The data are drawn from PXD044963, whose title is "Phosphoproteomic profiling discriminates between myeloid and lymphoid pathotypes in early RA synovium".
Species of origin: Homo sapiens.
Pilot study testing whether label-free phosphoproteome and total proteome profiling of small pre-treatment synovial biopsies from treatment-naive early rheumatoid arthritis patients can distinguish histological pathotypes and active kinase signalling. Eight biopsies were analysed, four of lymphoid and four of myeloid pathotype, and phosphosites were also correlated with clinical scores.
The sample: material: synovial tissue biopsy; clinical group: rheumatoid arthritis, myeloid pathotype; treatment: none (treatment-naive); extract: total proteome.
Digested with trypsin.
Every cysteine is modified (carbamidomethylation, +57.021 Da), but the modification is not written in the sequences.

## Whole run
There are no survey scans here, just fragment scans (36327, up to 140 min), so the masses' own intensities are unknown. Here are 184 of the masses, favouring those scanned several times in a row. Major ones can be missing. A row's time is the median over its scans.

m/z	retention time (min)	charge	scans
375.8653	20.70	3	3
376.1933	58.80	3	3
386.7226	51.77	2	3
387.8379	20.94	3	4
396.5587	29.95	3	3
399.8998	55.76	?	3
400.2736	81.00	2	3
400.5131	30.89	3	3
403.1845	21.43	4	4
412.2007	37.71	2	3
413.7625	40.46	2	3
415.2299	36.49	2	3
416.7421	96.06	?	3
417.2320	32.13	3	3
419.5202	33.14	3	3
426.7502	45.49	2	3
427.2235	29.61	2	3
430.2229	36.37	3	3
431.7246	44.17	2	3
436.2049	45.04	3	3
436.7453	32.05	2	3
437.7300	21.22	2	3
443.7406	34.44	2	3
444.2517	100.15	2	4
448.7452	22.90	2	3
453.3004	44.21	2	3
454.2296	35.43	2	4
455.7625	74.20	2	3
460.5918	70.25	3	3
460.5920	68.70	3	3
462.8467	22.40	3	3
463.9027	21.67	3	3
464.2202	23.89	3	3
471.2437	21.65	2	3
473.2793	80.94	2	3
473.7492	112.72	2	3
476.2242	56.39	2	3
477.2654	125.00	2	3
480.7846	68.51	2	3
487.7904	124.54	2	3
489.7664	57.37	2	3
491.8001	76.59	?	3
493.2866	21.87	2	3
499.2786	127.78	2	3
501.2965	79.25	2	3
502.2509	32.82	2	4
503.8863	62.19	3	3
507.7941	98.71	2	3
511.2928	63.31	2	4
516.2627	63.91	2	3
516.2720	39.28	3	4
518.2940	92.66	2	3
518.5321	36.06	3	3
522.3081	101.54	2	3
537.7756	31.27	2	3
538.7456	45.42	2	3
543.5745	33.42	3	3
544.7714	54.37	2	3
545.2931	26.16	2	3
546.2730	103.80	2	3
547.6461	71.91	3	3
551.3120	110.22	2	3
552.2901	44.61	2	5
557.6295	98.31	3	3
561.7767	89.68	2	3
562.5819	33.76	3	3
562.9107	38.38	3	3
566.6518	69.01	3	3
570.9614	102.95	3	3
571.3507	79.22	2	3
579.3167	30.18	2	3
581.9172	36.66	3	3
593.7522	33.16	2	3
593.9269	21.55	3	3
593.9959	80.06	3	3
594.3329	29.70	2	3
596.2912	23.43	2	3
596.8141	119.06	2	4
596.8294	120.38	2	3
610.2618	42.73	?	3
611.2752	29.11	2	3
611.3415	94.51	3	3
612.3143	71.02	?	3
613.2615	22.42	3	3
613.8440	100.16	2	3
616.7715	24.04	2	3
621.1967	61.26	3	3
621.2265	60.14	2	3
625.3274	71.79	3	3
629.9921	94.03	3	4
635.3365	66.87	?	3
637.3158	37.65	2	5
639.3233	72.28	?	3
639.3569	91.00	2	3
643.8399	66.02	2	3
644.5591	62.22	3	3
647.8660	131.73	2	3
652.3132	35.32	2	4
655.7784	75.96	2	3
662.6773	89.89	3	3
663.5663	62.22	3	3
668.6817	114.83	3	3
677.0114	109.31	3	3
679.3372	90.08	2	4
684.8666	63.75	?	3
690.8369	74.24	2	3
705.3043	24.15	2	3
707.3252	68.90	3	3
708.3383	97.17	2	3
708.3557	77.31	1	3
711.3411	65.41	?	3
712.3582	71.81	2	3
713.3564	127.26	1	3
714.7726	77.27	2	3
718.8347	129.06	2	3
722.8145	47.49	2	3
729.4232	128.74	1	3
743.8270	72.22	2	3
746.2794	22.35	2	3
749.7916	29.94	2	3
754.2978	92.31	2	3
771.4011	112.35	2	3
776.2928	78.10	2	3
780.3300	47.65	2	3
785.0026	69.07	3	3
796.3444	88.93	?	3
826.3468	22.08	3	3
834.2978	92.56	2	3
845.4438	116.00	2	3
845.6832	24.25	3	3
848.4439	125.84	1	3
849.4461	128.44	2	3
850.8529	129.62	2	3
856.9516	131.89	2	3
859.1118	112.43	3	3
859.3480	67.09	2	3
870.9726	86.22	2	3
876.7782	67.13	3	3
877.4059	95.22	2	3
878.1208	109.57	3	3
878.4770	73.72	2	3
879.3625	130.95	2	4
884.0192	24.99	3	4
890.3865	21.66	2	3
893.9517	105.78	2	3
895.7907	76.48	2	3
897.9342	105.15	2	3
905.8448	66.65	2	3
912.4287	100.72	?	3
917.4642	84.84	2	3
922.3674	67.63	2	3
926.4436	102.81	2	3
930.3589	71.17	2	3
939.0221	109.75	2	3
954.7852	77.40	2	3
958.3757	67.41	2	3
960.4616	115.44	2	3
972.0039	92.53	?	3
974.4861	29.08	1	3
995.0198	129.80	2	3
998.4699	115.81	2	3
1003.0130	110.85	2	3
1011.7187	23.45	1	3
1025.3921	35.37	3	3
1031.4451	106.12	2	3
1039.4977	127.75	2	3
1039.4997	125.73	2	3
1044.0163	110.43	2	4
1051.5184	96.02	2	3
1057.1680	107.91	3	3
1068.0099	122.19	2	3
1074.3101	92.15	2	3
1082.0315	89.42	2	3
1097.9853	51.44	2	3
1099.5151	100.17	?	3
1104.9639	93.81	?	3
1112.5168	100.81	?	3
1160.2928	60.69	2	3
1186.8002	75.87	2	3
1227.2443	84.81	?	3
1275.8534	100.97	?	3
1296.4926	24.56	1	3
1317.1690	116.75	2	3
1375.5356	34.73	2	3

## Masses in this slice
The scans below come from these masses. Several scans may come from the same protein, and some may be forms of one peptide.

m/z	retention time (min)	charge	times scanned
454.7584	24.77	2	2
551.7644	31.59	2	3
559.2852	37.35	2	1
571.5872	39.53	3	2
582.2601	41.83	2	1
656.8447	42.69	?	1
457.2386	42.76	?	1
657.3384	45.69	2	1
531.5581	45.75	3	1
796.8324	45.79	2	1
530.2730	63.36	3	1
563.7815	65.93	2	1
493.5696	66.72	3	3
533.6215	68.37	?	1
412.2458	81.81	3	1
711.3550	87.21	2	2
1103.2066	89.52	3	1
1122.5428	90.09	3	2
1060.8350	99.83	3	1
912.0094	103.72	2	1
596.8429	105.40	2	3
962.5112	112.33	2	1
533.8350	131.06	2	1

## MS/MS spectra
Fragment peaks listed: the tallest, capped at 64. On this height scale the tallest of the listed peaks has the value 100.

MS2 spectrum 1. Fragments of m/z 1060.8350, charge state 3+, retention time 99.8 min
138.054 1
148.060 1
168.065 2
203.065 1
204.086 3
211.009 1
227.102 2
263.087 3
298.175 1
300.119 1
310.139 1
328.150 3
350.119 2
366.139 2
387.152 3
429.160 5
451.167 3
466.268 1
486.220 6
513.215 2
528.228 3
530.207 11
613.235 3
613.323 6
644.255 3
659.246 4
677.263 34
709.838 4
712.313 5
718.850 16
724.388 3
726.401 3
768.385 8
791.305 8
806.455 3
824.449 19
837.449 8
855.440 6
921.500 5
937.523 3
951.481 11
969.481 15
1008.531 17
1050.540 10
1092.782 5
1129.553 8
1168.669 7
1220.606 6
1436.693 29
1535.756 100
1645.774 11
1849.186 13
Shortlist:
1. SPSDVKPLPSPDTDVPLSSVEIENPETSDQ[Deamidated] [90%]
From: Glycophorin-A (GYPA, P02724)
Fragment ions: 1535.756 [b15] | 677.263 [y6] | 1436.693 [b14] | 824.449 [b8] | 1008.531 [b10] | 718.850 [b14++] | 951.481 [b19-H2O++] | 530.207 [int(PETSD)] | 768.385 [b15++] | 791.305 [y7] | 486.220 [b5] | 1220.606 [b12] | 613.323 [int(PLSSVE)] | 921.500 [b9] | 429.160 [int(PDTD)] | 659.246 [y6-H2O] | 709.838 [b14-H2O++] | 451.167 [y4] | 263.087 [y2] | 387.152 [b4] | 328.150 [int(PET)] | 528.228 [int(PDTDV)] | 227.102 [int(PE)] | 350.119 [y3] | 298.175 [int(LPS)] | 310.139 [int(PET-H2O)] | 203.065 [int(SD)] | 148.060 [y1] | 300.119 [int(PSD)]

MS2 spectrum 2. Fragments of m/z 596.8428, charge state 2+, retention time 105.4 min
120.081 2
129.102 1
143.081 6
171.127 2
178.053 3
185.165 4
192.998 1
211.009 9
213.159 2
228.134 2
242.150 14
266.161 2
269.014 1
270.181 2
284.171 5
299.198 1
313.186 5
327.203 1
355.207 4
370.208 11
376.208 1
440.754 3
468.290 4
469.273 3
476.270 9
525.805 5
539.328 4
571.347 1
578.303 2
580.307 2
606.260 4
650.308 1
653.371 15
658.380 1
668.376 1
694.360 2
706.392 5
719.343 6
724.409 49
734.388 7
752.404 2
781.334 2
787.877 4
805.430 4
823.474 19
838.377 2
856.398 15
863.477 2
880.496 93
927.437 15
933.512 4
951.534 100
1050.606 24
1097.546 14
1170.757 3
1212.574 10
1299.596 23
Shortlist:
1. [Carbamyl]-VVAGVANALAHK [85%]
2. something else [15%]
From: Hemoglobin subunit beta (HBB, P68871) (or a close relative)
Fragment ions: 951.534 [y10] | 880.496 [y9] | 724.409 [y7] | 1050.606 [y11] | 823.474 [y8] | 653.371 [y6] | 242.150 [b2] | 370.208 [b4] | 476.270 [y10++] | 143.081 [b1] | 313.186 [b3] | 525.805 [y11++] | 284.171 [y2] | 355.207 [y3] | 539.328 [y5] | 468.290 [y4] | 440.754 [y9++] | 469.273 [b5] | 228.134 [int(VAG)] | 863.477 [y9-NH3] | 266.161 [y2-H2O] | 327.203 [int(VAGV)] | 129.102 [y1-H2O]

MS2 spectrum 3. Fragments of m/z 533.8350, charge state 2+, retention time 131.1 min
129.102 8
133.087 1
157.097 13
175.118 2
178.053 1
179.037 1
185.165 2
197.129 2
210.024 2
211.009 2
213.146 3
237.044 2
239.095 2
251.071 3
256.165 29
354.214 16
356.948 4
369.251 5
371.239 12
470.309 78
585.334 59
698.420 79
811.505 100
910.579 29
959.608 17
Shortlist:
1. [Carbamyl]-IVLLDVPVR [90%]
From: Integrin alpha-IIb (ITGA2B, P08514)
Fragment ions: 811.505 [y7] | 698.420 [y6] | 470.309 [y4] | 585.334 [y5] | 910.579 [y8] | 256.165 [b2] | 354.214 [y3-NH3] | 157.097 [b1] | 371.239 [y3] | 129.102 [a1] | 369.251 [b3] | 175.118 [y1] | 197.129 [int(VP)]

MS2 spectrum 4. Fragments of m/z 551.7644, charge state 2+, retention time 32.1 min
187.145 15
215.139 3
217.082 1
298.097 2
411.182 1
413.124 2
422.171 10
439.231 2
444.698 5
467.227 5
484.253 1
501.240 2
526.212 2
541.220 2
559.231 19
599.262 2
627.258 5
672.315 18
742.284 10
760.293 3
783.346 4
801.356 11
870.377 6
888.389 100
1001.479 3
Shortlist:
1. TLSELHCDK [99%]
From: Hemoglobin subunit beta (HBB, P68871) (or a close relative)
Fragment ions: 888.389 [y7] | 559.231 [y4] | 672.315 [y5] | 187.145 [a2] | 801.356 [y6] | 422.171 [y3] | 870.377 [y7-H2O] | 467.227 [int(SELH)] | 444.698 [y7++] | 783.346 [y6-H2O] | 1001.479 [y8] | 215.139 [b2] | 541.220 [y4-H2O] | 501.240 [y8++] | 413.124 [int(HCD)] | 526.212 [int(LHCD)] | 298.097 [int(HC)] | 411.182 [int(LHC)] | 217.082 [int(SE)]

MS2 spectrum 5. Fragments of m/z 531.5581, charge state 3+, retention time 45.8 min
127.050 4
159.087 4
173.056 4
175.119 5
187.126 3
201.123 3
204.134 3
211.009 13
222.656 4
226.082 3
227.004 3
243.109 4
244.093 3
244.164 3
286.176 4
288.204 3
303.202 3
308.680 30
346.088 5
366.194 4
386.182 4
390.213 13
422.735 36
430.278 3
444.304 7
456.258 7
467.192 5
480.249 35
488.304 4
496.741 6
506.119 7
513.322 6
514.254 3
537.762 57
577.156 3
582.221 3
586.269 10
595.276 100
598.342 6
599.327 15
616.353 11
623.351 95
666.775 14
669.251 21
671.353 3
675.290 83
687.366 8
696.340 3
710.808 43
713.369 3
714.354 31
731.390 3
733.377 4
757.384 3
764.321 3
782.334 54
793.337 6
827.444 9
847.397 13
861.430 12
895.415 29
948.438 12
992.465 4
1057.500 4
Shortlist:
1. GDACDDDIDGDRIR [99%]
From: Cartilage oligomeric matrix protein (COMP, P49747)
Fragment ions: 595.276 [y10++] | 675.290 [y11++] | 537.762 [y9++] | 710.808 [y12++] | 422.735 [y7++] | 480.249 [y8++] | 714.354 [y6-NH3] | 308.680 [y5++] | 599.327 [y5-NH3] | 666.775 [y11-NH3++] | 616.353 [y5] | 586.269 [y10-H2O++] | 827.444 [y7-NH3] | 444.304 [y3] | 506.119 [int(CDDD)] | 598.342 [y5-H2O] | 175.119 [y1] | 346.088 [int(DDD)] | 1057.500 [y9-NH3] | 173.056 [b2] | 366.194 [y6++] | 222.656 [y3++] | 244.093 [b3] | 288.204 [y2] | 713.369 [y6-H2O] | 226.082 [b3-H2O]

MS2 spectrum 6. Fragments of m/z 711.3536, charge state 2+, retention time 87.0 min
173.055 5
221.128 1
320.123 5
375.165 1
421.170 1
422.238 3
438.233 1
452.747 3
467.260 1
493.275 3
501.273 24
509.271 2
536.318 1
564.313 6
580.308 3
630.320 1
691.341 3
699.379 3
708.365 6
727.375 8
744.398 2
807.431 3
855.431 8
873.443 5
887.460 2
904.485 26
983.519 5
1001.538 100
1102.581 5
Shortlist:
1. [Carbamyl]-EFTPPVQAAYQK [90%]
From: Hemoglobin subunit beta (HBB, P68871) (or a close relative)
Fragment ions: 1001.538 [y9] | 904.485 [y8] | 501.273 [y9++] | 564.313 [int(PPVQAA)] | 708.365 [y6] | 320.123 [b2] | 173.055 [b1] | 1102.581 [y10] | 580.308 [y5] | 452.747 [y8++] | 807.431 [y7] | 493.275 [int(PPVQA)] | 422.238 [int(PPVQ)] | 691.341 [y6-NH3] | 509.271 [y4] | 887.460 [y8-NH3] | 630.320 [int(PVQAAY)] | 438.233 [y3] | 467.260 [int(PVQAA)] | 421.170 [b3]

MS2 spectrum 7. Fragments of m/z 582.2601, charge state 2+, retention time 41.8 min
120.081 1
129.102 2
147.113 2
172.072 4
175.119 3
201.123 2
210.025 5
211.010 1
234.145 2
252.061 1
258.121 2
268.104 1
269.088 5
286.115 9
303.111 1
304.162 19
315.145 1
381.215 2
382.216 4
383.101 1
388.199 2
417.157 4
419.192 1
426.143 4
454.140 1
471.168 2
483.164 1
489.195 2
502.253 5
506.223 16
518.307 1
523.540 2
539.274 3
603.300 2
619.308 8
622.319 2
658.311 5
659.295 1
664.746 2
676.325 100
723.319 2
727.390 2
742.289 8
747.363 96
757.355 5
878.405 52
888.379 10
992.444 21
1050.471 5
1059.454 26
Shortlist:
1. NGNMAGISDQ[Deamidated]R [99%]
From: Heparin cofactor 2 (SERPIND1, P05546)
Fragment ions: 676.325 [y6] | 747.363 [y7] | 878.405 [y8] | 992.444 [y9] | 304.162 [y2] | 506.223 [y4] | 286.115 [b3] | 619.308 [y5] | 658.311 [y6-H2O] | 269.088 [b3-NH3] | 417.157 [b4] | 172.072 [b2] | 175.119 [y1] | 471.168 [b5-NH3] | 258.121 [a3] | 489.195 [y4-NH3] | 201.123 [int(IS)] | 659.295 [y6-NH3] | 419.192 [y3] | 303.111 [int(GNM)] | 268.104 [b3-H2O]

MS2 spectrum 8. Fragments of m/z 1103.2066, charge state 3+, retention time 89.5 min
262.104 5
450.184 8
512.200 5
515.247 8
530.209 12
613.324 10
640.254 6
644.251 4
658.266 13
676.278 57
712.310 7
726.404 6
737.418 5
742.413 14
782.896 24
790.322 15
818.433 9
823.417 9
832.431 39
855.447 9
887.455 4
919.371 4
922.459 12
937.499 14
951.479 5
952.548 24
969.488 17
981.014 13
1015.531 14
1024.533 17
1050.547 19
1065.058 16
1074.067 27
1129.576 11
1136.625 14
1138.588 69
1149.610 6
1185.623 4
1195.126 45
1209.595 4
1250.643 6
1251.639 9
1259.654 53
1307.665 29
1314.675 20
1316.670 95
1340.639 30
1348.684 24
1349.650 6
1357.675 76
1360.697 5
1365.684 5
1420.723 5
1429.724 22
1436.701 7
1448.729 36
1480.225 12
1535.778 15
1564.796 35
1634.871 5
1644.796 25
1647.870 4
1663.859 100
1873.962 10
Shortlist:
1. KSPSDVKPLPSPDTDVPLSSVEIENPETSDQ [99%]
From: Glycophorin-A (GYPA, P02724)
Fragment ions: 1663.859 [b16] | 1316.670 [b25++] | 1138.588 [b22++] | 676.278 [y6] | 1259.654 [b24++] | 1195.126 [b23++] | 832.431 [b16++] | 1564.796 [b15] | 1307.665 [b25-H2O++] | 1074.067 [b21++] | 952.548 [b9] | 782.896 [b15++] | 1429.724 [b27++] | 1024.533 [b20++] | 1065.058 [b21-H2O++] | 790.322 [y7] | 937.499 [b18++] | 1015.531 [b20-H2O++] | 1136.625 [b11] | 742.413 [b7] | 658.266 [y6-H2O] | 981.014 [b19++] | 530.209 [int(PETSD)] | 1129.576 [b22-H2O++] | 613.324 [int(PLSSVE)] | 823.417 [b16-H2O++] | 515.247 [b5] | 450.184 [y4] | 1250.643 [b24-H2O++] | 262.104 [y2] | 1420.723 [b27-H2O++] | 919.371 [y8]

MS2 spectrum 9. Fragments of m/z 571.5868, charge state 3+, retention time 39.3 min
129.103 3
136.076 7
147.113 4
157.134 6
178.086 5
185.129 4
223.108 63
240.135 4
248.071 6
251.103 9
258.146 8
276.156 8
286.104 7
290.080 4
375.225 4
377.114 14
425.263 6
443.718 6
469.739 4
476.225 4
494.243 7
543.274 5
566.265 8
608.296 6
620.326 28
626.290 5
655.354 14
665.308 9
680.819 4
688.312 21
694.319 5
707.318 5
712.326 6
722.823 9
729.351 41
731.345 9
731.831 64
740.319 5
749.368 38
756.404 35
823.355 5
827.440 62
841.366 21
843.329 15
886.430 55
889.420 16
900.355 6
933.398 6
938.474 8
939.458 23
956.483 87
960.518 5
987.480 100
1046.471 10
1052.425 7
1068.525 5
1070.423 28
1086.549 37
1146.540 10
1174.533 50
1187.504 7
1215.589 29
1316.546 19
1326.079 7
Shortlist:
1. SYSCQ[Deamidated]VTHEGSTVEK [99%]
From: Immunoglobulin lambda-1 light chain (P0DOX8) (or a close relative)
Fragment ions: 987.480 [y9] | 731.831 [y13++] | 223.108 [a2] | 886.430 [y8] | 749.368 [y7] | 1086.549 [y10] | 1215.589 [y11] | 620.326 [y6] | 688.312 [y12++] | 377.114 [int(SCQ[Deamidated])] | 251.103 [b2] | 722.823 [y13-H2O++] | 258.146 [y2-H2O] | 276.156 [y2] | 136.076 [immonium Y] | 494.243 [y9++] | 248.071 [int(SC)] | 608.296 [y11++] | 443.718 [y8++] | 1068.525 [y10-H2O] | 147.113 [y1] | 290.080 [int(CQ[Deamidated])] | 375.225 [y3] | 129.103 [y1-H2O]

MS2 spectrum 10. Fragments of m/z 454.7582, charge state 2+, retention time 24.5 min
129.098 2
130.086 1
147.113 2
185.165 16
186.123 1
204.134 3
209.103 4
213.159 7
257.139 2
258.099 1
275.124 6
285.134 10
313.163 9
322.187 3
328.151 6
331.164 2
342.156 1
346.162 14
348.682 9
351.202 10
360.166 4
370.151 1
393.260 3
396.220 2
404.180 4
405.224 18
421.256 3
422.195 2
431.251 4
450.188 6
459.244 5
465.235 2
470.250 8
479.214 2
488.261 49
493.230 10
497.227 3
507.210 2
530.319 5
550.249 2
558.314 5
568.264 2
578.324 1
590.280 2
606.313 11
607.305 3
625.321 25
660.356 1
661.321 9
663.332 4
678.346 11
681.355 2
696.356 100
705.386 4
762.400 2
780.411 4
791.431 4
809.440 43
Shortlist:
1. VLAHHFGK [99%]
From: Hemoglobin subunit beta (HBB, P68871) (or a close relative)
Fragment ions: 696.356 [y6] | 488.261 [y4] | 809.440 [y7] | 625.321 [y5] | 405.224 [y7++] | 185.165 [a2] | 346.162 [int(AHH)] | 493.230 [int(AHHF)] | 351.202 [y3] | 285.134 [int(HF)] | 313.163 [y5++] | 348.682 [y6++] | 470.250 [y4-H2O] | 213.159 [b2] | 275.124 [int(HH)] | 530.319 [a5] | 558.314 [b5] | 459.244 [int(LAHH)] | 705.386 [b6] | 209.103 [int(AH)] | 204.134 [y2] | 322.187 [int(LAH)] | 393.260 [a4] | 421.256 [b4] | 257.139 [int(HF-CO)] | 422.195 [int(HHF)] | 479.214 [int(HHFG)] | 762.400 [b7] | 147.113 [y1] | 130.086 [y1-NH3] | 342.156 [int(HFG)] | 186.123 [y2-H2O]

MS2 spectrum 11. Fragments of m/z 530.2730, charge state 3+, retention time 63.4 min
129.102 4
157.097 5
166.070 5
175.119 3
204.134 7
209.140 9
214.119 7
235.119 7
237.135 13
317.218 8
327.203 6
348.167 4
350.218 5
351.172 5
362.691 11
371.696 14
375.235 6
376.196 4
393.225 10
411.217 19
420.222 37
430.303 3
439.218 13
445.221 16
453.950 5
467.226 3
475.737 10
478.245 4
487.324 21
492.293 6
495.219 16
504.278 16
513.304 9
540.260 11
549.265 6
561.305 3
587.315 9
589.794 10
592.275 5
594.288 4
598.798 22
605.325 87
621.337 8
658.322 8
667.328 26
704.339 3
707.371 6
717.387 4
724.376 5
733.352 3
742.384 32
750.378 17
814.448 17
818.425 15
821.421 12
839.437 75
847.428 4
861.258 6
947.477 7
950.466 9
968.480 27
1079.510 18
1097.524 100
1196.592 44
Shortlist:
1. [Carbamyl]-LVHVEEPHTETVR [90%]
From: Alpha-2-macroglobulin (A2M, P01023)
Fragment ions: 1097.524 [y9] | 605.325 [y5] | 839.437 [y7] | 1196.592 [y10] | 420.222 [y7++] | 742.384 [y6] | 968.480 [y8] | 667.328 [y11++] | 598.798 [y10++] | 411.217 [y7-H2O++] | 1079.510 [y9-H2O] | 750.378 [b6] | 445.221 [y11+++] | 504.278 [y4] | 495.219 [int(HVEE)] | 371.696 [y6++] | 237.135 [int(VH)] | 821.421 [y7-H2O] | 362.691 [y6-H2O++] | 540.260 [y9-H2O++] | 589.794 [y10-H2O++] | 393.225 [b3] | 475.737 [y8-H2O++] | 587.315 [y5-H2O] | 950.466 [y8-H2O] | 209.140 [int(VH-CO)] | 658.322 [b11++] | 621.337 [b5] | 235.119 [int(PH)] | 492.293 [b4] | 375.235 [y3] | 549.265 [y9++] | 724.376 [y6-H2O] | 157.097 [b1] | 847.428 [b7] | 129.102 [a1] | 478.245 [y12+++] | 175.119 [y1]

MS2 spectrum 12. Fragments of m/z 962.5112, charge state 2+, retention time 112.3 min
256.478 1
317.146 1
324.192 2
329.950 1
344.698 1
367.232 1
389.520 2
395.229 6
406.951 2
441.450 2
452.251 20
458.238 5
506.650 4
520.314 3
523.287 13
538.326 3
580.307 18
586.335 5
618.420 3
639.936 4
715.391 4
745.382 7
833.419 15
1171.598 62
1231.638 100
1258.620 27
Shortlist:
1. Q[Ammonia-loss]AVLGAGLPISTPCTTINK [35%]
2. something else [65%]
From: Acetyl-CoA acetyltransferase, mitochondrial (ACAT1, P24752), if the peptide is right
Fragment ions: 1231.638 [y11] | 452.251 [b5] | 580.307 [b7] | 833.419 [y7] | 523.287 [b6] | 395.229 [b4] | 367.232 [a4]

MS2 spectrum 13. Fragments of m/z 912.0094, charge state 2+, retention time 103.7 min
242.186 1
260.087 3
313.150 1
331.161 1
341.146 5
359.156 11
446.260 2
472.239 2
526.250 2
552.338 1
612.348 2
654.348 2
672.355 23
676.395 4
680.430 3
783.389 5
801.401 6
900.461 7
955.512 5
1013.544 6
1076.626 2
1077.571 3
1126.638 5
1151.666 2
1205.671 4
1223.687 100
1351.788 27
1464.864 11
Shortlist:
1. [Carbamyl]-DTVIKPLLVEPEGLEK [85%]
2. something else [15%]
From: Alpha-2-macroglobulin (A2M, P01023)
Fragment ions: 1223.687 [y11] | 1351.788 [y12] | 672.355 [y6] | 359.156 [b3] | 1464.864 [y13] | 900.461 [y8] | 1013.544 [y9] | 801.401 [y7] | 341.146 [b3-H2O] | 1126.638 [y10] | 783.389 [y7-H2O] | 676.395 [y12++] | 1205.671 [y11-H2O] | 260.087 [b2] | 612.348 [y11++] | 446.260 [y4] | 1151.666 [b10] | 526.250 [int(PEGLE)] | 472.239 [b4] | 654.348 [y6-H2O] | 552.338 [int(PLLVE)] | 331.161 [a3] | 242.186 [int(IK)]

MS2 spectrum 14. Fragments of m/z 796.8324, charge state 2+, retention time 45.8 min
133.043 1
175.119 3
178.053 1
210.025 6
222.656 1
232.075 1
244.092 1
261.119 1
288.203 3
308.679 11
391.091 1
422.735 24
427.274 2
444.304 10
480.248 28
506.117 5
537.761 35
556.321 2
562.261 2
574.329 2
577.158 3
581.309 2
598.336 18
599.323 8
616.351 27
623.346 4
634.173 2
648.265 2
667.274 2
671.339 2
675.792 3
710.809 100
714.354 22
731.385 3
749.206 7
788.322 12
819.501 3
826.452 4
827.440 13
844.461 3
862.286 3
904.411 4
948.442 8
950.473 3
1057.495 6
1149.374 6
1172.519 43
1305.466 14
The same neutral mass as scan 5, at another charge and at about the same time. The peaks in common include scan 5's y1, y2, y3, y5, y7++, y8++, y9++ and y12++.
Shortlist:
1. GDACDDDIDGDRIR [99%]
From: Cartilage oligomeric matrix protein (COMP, P49747)
Fragment ions: 710.809 [y12++] | 1172.519 [y10-NH3] | 537.761 [y9++] | 480.248 [y8++] | 616.351 [y5] | 422.735 [y7++] | 714.354 [y6-NH3] | 598.336 [y5-H2O] | 1305.466 [b12] | 827.440 [y7-NH3] | 788.322 [p-NH3++] | 444.304 [y3] | 599.323 [y5-NH3] | 749.206 [b7] | 1149.374 [b11] | 1057.495 [y9-NH3] | 506.117 [int(CDDD)] | 826.452 [y7-H2O] | 844.461 [y7] | 731.385 [y6] | 175.119 [y1] | 862.286 [b8] | 288.203 [y2] | 634.173 [b6] | 427.274 [y3-NH3] | 244.092 [b3] | 391.091 [int(CDD)] | 133.043 [immonium C(cam)] | 232.075 [int(AC)]

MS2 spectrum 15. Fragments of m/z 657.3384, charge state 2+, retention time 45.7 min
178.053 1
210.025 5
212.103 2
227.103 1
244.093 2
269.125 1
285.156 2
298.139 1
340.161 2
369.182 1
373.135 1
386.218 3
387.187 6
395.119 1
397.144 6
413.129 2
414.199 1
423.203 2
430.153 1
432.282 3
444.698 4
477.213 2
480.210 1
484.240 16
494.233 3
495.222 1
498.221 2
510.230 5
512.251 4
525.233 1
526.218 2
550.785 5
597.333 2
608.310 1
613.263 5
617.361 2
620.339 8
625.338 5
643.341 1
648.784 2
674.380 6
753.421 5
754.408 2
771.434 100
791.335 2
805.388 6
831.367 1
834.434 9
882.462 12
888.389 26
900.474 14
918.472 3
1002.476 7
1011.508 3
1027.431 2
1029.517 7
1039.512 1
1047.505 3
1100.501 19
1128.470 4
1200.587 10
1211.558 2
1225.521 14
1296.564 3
Shortlist:
1. LGNQ[Deamidated]EPGGQTALK [99%]
From: Alpha-2-antiplasmin (SERPINF2, P08697)
Fragment ions: 771.434 [y8] | 900.474 [y9] | 882.462 [y9-H2O] | 1200.587 [y12] | 1029.517 [y10] | 674.380 [y7] | 753.421 [y8-H2O] | 1011.508 [y10-H2O] | 386.218 [y8++] | 432.282 [y4] | 285.156 [b3] | 754.408 [y8-NH3] | 526.218 [b5-NH3] | 340.161 [int(PGGQ)] | 212.103 [int(PGG)] | 617.361 [y6] | 244.093 [int(NQ[Deamidated])] | 227.103 [int(EP)] | 373.135 [int(NQ[Deamidated]E)] | 414.199 [b4] | 430.153 [int(GNQ[Deamidated]E)] | 525.233 [b5-H2O]

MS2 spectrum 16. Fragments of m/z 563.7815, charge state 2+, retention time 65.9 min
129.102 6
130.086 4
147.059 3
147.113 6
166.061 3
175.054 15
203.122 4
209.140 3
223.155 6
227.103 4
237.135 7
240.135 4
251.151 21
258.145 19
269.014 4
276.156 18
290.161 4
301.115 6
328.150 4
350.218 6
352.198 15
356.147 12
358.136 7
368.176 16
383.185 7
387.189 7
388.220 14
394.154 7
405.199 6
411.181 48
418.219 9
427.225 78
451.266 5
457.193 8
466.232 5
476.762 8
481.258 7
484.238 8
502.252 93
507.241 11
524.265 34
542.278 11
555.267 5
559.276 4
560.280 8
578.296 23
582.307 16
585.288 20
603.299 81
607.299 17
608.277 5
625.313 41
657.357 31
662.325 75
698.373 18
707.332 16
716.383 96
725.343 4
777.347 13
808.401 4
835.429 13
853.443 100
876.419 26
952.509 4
Shortlist:
1. [Carbamyl]-MVHLTPEEK [90%]
From: Hemoglobin subunit beta (HBB, P68871) (or a close relative)
Fragment ions: 853.443 [y7] | 716.383 [y6] | 502.252 [y4] | 603.299 [y5] | 427.225 [y7++] | 411.181 [b3] | 625.313 [b5] | 524.265 [b4] | 251.151 [int(HL)] | 585.288 [y5-H2O] | 258.145 [y2-H2O] | 276.156 [y2] | 698.373 [y6-H2O] | 607.299 [b5-H2O] | 352.198 [int(HLT)] | 175.054 [b1] | 835.429 [y7-H2O] | 356.147 [int(PEE)] | 418.219 [y7-H2O++] | 457.193 [int(TPEE)] | 476.762 [y8++] | 484.238 [y4-H2O] | 237.135 [int(VH)] | 387.189 [y3-H2O] | 383.185 [a3] | 223.155 [int(HL-CO)] | 147.113 [y1] | 405.199 [y3] | 129.102 [y1-H2O] | 350.218 [int(VHL)] | 555.267 [p-NH3++] | 451.266 [int(VHLT)] | 227.103 [int(PE)] | 952.509 [y8] | 130.086 [y1-NH3] | 328.150 [int(TPE)] | 147.059 [a1] | 209.140 [int(VH-CO)]

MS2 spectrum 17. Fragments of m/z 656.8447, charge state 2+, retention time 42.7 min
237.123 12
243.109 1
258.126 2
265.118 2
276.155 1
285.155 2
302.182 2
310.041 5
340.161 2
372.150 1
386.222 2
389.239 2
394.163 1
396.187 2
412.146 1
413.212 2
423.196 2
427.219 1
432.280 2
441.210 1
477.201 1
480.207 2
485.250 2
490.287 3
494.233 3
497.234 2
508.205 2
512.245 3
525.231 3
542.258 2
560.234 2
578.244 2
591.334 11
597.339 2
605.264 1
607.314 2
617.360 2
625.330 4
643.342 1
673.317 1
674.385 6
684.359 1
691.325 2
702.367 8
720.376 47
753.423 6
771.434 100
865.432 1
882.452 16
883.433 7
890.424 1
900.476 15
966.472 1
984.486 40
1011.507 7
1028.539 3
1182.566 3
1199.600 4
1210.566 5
Against scan 15, this peptide measures about 0.99 Da lighter. Recurring here: that scan's b3, y4, y6, y7, y8, y8++ and y9. Moved by the same mass: scan 15's b4 to 413.212, y10 to 1028.539, y12 to 1199.600.
Shortlist:
1. LGNQEPGGQTALK [99%]
From: Alpha-2-antiplasmin (SERPINF2, P08697)
Fragment ions: 771.434 [y8] | 900.476 [y9] | 1011.507 [y10-NH3] | 753.423 [y8-H2O] | 674.385 [y7] | 1199.600 [y12] | 512.245 [int(PGGQTA)] | 1182.566 [y12-NH3] | 1028.539 [y10] | 525.231 [b5-NH3] | 542.258 [b5] | 617.360 [y6] | 386.222 [y8++] | 413.212 [b4] | 340.161 [int(PGGQ)] | 432.280 [y4] | 396.187 [b4-NH3] | 285.155 [b3] | 243.109 [int(NQ)] | 372.150 [int(NQE)] | 441.210 [int(PGGQT)]

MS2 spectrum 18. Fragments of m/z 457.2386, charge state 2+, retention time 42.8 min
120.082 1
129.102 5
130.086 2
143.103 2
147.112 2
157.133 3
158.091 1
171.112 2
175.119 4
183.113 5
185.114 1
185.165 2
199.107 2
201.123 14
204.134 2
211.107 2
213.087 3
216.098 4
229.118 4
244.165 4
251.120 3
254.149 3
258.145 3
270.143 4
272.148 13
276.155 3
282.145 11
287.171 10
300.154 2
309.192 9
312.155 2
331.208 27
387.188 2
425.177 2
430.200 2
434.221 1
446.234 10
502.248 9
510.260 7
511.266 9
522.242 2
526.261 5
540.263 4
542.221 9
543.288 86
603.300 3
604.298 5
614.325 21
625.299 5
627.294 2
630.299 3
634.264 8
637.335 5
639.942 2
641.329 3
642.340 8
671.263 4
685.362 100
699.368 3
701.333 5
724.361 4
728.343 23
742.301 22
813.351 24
Shortlist:
1. EVAAPDVGR [99%]
From: Flotillin-2 (FLOT2, Q14254)
Fragment ions: 685.362 [y7] | 543.288 [y5] | 331.208 [y3] | 614.325 [y6] | 201.123 [a2] | 272.148 [y5++] | 282.145 [b3-H2O] | 446.234 [y4] | 526.261 [y5-NH3] | 229.118 [b2] | 175.119 [y1] | 213.087 [int(PD)] | 300.154 [b3] | 211.107 [b2-H2O] | 312.155 [int(PDV)] | 171.112 [int(VA)] | 158.091 [y1-NH3]

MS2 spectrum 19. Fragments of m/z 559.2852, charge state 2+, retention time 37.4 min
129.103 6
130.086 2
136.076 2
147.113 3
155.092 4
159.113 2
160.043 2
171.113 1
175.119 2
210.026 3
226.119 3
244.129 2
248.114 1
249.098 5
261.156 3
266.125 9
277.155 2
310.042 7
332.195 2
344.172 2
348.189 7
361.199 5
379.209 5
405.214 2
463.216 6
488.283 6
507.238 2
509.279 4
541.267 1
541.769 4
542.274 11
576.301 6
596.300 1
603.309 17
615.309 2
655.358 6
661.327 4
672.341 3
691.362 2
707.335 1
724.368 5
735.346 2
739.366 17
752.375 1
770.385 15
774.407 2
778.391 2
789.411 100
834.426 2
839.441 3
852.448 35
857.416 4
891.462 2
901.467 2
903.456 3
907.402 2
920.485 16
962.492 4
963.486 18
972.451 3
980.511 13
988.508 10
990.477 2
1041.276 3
Shortlist:
1. HQLYLDSNK [99%]
From: Prolargin (PRELP, P51888)
Fragment ions: 852.448 [y7] | 963.486 [y8-NH3] | 739.366 [y6] | 770.385 [b6] | 980.511 [y8] | 542.274 [b4] | 266.125 [b2] | 348.189 [y3] | 129.103 [y1-H2O] | 463.216 [y4] | 655.358 [b5] | 576.301 [y5] | 249.098 [b2-NH3] | 361.199 [b3-H2O] | 379.209 [b3] | 962.492 [y8-H2O] | 857.416 [b7] | 261.156 [y2] | 147.113 [y1] | 405.214 [int(QLY)] | 277.155 [int(LY)] | 244.129 [y2-NH3] | 130.086 [y1-NH3] | 136.076 [immonium Y] | 752.375 [b6-H2O] | 248.114 [b2-H2O]

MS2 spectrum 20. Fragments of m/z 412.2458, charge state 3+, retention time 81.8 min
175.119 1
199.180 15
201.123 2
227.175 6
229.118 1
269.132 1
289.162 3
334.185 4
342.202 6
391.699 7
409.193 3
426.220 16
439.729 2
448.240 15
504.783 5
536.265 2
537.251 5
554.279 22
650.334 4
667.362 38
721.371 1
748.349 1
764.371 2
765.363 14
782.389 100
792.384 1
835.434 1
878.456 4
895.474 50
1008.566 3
Shortlist:
1. LLLLDLQHNR [99%]
From: Prolargin (PRELP, P51888)
Fragment ions: 782.389 [y6] | 895.474 [y7] | 667.362 [y5] | 554.279 [y4] | 426.220 [y3] | 199.180 [a2] | 448.240 [y7++] | 765.363 [y6-NH3] | 391.699 [y6++] | 342.202 [int(LLD)] | 227.175 [b2] | 504.783 [y8++] | 537.251 [y4-NH3] | 334.185 [y5++] | 650.334 [y5-NH3] | 289.162 [y2] | 1008.566 [y8] | 409.193 [y3-NH3] | 536.265 [y4-H2O] | 201.123 [int(LD-CO)] | 764.371 [y6-H2O] | 439.729 [y7-NH3++] | 229.118 [int(LD)] | 175.119 [y1] | 269.132 [y4-NH3++]

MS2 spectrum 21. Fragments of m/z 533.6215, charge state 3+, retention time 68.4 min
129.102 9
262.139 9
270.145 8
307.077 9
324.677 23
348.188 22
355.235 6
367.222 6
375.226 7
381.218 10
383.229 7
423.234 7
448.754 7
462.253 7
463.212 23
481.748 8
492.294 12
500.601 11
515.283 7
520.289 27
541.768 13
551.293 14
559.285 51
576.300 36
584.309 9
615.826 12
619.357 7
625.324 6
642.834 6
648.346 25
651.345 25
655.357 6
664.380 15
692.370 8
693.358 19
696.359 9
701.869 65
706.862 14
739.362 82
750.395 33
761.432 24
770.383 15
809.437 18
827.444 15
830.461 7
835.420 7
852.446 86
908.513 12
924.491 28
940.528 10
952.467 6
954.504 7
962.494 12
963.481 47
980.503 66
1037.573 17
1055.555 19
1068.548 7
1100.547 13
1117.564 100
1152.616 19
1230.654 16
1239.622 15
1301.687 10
Compared with scan 19, this peptide measures about 481.29 Da heavier. The peaks in common include scan 19's y3, y4, y5, y6, y7 and y8.
Shortlist:
1. VPTAIHQLYLDSNK [99%]
From: Prolargin (PRELP, P51888)
Fragment ions: 1117.564 [y9] | 852.446 [y7] | 739.362 [y6] | 980.503 [y8] | 701.869 [y12++] | 559.285 [y9++] | 963.481 [y8-NH3] | 576.300 [y5] | 750.395 [y13++] | 520.289 [int(PTAIH)] | 651.345 [y11++] | 648.346 [int(PTAIHQ)] | 463.212 [y4] | 348.188 [y3] | 693.358 [y12-NH3++] | 1230.654 [y10] | 1100.547 [y9-NH3] | 962.494 [y8-H2O] | 615.826 [y10++] | 492.294 [int(IHQL)] | 500.601 [y13+++] | 1301.687 [y11] | 129.102 [y1-H2O] | 481.748 [y8-H2O++] | 270.145 [int(PTA)] | 383.229 [int(PTAI)] | 835.420 [y7-NH3] | 423.234 [int(TAIH)] | 619.357 [b6] | 642.834 [y11-NH3++]

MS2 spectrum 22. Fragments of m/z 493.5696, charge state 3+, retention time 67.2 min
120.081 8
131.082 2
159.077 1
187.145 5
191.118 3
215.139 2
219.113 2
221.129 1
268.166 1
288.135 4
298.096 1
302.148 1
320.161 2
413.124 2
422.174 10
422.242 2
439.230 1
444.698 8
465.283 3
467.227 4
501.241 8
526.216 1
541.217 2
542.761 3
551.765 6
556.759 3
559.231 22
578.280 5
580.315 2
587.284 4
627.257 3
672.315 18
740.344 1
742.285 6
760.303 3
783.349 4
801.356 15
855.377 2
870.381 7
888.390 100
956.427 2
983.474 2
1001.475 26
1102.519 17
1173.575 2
Relative to scan 4, the neutral mass is about 376.17 Da heavier. The peaks in common include that scan's y3, y4, y5, y6, y7, y7++, y8 and y8++.
Shortlist:
1. GTFATLSELHCDK [99%]
From: Hemoglobin subunit beta (HBB, P68871) (or a close relative)
Fragment ions: 888.390 [y7] | 1001.475 [y8] | 559.231 [y4] | 672.315 [y5] | 1102.519 [y9] | 801.356 [y6] | 422.174 [y3] | 120.081 [immonium F] | 501.241 [y8++] | 444.698 [y7++] | 870.381 [y7-H2O] | 551.765 [y9++] | 187.145 [int(TL-CO)] | 578.280 [y10-H2O++] | 587.284 [y10++] | 783.349 [y6-H2O] | 467.227 [int(SELH)] | 288.135 [b3-H2O] | 542.761 [y9-H2O++] | 191.118 [int(FA-CO)] | 219.113 [int(FA)] | 541.217 [y4-H2O] | 413.124 [int(HCD)] | 320.161 [int(TFA)] | 131.082 [a2] | 215.139 [int(TL)] | 302.148 [int(TFA-H2O)] | 298.096 [int(HC)] | 159.077 [b2]

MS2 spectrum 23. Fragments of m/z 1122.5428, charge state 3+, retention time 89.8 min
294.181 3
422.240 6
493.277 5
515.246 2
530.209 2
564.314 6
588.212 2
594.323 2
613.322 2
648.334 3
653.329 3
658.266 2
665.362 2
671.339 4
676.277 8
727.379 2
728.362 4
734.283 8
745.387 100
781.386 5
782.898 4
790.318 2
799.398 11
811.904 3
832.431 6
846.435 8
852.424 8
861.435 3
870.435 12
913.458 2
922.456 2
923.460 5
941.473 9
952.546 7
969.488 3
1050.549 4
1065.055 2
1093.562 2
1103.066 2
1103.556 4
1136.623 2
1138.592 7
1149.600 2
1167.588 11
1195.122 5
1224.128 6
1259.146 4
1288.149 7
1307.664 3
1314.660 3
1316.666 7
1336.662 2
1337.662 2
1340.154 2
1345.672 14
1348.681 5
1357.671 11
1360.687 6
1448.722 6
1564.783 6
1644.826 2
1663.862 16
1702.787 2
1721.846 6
Shortlist: no reliable match

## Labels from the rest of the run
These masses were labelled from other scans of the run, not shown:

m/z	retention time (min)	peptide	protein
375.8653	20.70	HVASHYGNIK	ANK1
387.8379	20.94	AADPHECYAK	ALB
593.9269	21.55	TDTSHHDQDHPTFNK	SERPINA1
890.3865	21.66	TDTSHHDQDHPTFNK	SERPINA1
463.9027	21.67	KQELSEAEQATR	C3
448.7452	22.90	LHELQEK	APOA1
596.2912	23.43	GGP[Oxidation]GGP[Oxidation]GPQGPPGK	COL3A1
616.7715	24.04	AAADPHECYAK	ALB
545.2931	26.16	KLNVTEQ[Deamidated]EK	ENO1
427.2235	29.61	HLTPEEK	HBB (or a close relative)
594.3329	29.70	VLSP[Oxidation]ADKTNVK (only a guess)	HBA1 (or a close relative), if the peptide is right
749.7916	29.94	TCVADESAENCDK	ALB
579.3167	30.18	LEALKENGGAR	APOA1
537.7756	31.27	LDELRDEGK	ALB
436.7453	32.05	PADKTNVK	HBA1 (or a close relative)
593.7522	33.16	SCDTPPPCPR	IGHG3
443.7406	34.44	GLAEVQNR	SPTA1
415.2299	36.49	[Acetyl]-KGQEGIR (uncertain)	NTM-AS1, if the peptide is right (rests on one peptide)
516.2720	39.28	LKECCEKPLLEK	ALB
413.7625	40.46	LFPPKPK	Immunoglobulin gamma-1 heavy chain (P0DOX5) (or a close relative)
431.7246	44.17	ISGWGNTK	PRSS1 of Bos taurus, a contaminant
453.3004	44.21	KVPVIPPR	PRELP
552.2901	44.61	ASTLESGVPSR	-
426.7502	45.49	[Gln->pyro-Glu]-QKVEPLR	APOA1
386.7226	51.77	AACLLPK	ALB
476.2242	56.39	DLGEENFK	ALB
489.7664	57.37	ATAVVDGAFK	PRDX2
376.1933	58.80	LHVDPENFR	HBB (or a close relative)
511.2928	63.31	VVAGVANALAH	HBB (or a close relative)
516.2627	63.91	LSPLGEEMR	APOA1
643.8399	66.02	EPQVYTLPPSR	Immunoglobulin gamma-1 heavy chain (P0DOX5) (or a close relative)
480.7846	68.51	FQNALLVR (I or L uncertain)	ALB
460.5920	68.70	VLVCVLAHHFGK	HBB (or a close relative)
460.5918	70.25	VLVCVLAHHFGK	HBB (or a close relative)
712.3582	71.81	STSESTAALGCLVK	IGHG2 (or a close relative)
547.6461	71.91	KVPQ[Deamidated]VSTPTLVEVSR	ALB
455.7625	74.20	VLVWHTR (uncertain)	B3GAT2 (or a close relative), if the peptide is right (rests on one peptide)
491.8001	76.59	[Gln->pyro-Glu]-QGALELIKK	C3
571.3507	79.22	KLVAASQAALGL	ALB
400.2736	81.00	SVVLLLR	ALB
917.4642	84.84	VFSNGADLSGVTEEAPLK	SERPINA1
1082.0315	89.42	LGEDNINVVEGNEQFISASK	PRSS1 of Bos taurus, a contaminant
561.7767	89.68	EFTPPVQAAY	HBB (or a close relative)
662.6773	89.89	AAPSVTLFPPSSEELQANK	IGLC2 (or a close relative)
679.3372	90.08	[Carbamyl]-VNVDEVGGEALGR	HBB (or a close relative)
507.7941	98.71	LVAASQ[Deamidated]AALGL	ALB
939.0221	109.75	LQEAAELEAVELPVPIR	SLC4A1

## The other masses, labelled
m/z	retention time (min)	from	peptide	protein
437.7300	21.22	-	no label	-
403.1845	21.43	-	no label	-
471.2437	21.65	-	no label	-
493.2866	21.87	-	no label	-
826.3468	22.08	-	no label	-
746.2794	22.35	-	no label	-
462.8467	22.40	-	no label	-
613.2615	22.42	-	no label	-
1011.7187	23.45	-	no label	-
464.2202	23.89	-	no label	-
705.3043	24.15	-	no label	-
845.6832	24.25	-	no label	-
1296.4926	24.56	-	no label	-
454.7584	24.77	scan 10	VLAHHFGK	HBB (or a close relative)
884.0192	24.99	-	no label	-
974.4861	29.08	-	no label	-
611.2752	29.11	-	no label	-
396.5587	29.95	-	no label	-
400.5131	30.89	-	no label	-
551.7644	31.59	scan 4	TLSELHCDK	HBB (or a close relative)
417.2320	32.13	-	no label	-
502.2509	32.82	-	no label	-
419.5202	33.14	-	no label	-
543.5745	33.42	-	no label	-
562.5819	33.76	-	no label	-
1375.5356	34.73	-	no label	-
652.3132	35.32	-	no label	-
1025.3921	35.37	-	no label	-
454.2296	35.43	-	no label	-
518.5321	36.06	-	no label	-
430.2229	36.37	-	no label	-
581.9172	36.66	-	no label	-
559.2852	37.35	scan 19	HQLYLDSNK	PRELP
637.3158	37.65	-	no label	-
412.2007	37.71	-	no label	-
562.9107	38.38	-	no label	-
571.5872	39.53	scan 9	SYSCQ[Deamidated]VTHEGSTVEK	Immunoglobulin lambda-1 light chain (P0DOX8) (or a close relative)
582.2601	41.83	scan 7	NGNMAGISDQ[Deamidated]R	SERPIND1
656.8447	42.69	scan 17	LGNQEPGGQTALK	SERPINF2
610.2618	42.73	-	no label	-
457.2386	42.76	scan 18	EVAAPDVGR	FLOT2
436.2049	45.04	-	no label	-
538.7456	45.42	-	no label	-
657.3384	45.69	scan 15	LGNQ[Deamidated]EPGGQTALK	SERPINF2
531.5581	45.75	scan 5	GDACDDDIDGDRIR	COMP
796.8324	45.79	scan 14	GDACDDDIDGDRIR	COMP
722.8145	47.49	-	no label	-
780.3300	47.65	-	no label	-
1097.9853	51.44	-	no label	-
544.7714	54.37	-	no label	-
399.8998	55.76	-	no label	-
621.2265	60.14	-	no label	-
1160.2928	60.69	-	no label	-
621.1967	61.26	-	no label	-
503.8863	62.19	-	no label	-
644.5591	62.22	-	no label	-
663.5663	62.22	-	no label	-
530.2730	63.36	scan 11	[Carbamyl]-LVHVEEPHTETVR	A2M
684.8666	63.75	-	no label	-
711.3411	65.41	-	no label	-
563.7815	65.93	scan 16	[Carbamyl]-MVHLTPEEK	HBB (or a close relative)
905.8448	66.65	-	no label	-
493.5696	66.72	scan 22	GTFATLSELHCDK	HBB (or a close relative)
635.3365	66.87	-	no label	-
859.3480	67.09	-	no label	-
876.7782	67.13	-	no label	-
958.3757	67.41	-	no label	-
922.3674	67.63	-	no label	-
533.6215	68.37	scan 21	VPTAIHQLYLDSNK	PRELP
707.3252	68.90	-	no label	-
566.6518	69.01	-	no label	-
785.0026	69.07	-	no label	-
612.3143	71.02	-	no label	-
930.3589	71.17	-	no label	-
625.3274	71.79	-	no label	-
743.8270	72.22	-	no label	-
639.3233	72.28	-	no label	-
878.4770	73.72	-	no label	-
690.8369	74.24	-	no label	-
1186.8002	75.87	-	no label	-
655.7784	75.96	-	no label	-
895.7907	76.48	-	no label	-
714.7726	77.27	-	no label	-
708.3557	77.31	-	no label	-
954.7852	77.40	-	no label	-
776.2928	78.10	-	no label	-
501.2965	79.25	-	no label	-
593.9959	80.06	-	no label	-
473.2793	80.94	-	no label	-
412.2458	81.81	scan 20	LLLLDLQHNR	PRELP
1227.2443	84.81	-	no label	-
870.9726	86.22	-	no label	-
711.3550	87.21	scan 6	[Carbamyl]-EFTPPVQAAYQK	HBB (or a close relative)
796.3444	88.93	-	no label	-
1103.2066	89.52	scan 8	KSPSDVKPLPSPDTDVPLSSVEIENPETSDQ	GYPA
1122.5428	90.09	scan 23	no label	-
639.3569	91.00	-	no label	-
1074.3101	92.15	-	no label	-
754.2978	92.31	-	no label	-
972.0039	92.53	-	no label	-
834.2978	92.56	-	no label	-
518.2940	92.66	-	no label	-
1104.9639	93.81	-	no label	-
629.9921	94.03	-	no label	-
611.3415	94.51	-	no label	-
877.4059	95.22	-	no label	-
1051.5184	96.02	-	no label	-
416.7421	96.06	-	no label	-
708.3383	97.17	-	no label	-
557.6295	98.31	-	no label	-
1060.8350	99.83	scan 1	SPSDVKPLPSPDTDVPLSSVEIENPETSDQ[Deamidated]	GYPA
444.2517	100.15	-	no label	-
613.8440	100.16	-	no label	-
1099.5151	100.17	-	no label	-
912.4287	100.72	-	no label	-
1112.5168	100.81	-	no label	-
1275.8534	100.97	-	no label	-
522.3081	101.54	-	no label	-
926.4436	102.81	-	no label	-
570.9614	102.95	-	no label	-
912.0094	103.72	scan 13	[Carbamyl]-DTVIKPLLVEPEGLEK	A2M
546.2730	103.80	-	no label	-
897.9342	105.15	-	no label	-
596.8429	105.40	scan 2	[Carbamyl]-VVAGVANALAHK	HBB (or a close relative)
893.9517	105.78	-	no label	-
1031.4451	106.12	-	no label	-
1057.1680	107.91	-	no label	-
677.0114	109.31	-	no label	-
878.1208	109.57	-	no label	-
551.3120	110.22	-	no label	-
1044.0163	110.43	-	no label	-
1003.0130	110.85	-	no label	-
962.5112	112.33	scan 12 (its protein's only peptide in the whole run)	Q[Ammonia-loss]AVLGAGLPISTPCTTINK (only a guess)	ACAT1, if the peptide is right (rests on one peptide)
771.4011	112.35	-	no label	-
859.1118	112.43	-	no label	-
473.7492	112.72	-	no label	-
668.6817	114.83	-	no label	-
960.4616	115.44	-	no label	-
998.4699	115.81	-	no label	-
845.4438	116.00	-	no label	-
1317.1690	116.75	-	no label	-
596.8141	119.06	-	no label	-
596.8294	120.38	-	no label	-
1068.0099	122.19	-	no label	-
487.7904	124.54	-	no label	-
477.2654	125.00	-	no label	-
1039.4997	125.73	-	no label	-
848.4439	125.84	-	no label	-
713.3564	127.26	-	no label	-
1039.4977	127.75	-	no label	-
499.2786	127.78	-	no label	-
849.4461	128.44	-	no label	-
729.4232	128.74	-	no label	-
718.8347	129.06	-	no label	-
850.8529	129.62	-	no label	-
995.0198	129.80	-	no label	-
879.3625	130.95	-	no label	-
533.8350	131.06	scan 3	[Carbamyl]-IVLLDVPVR	ITGA2B
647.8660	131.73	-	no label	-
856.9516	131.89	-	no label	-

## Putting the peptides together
- Scans 1 and 8: 2 peptides of Glycophorin-A (GYPA, P02724). These scans cover residues 120-150 of its 150 residues.
- Scans 2, 4, 6, 10, 16 and 22: 6 peptides of Hemoglobin subunit beta (HBB, P68871). These scans cover residues 1-9, 84-96 and 114-145 of its 147 residues. 2 of the peptides could also come from a close relative.
- Scans 11 and 13: 2 peptides of Alpha-2-macroglobulin (A2M, P01023). These scans cover residues 720-732 and 897-912 of its 1474 residues.
- Scans 19, 20 and 21: 3 peptides of Prolargin (PRELP, P51888). These scans cover residues 197-206 and 240-253 of its 382 residues.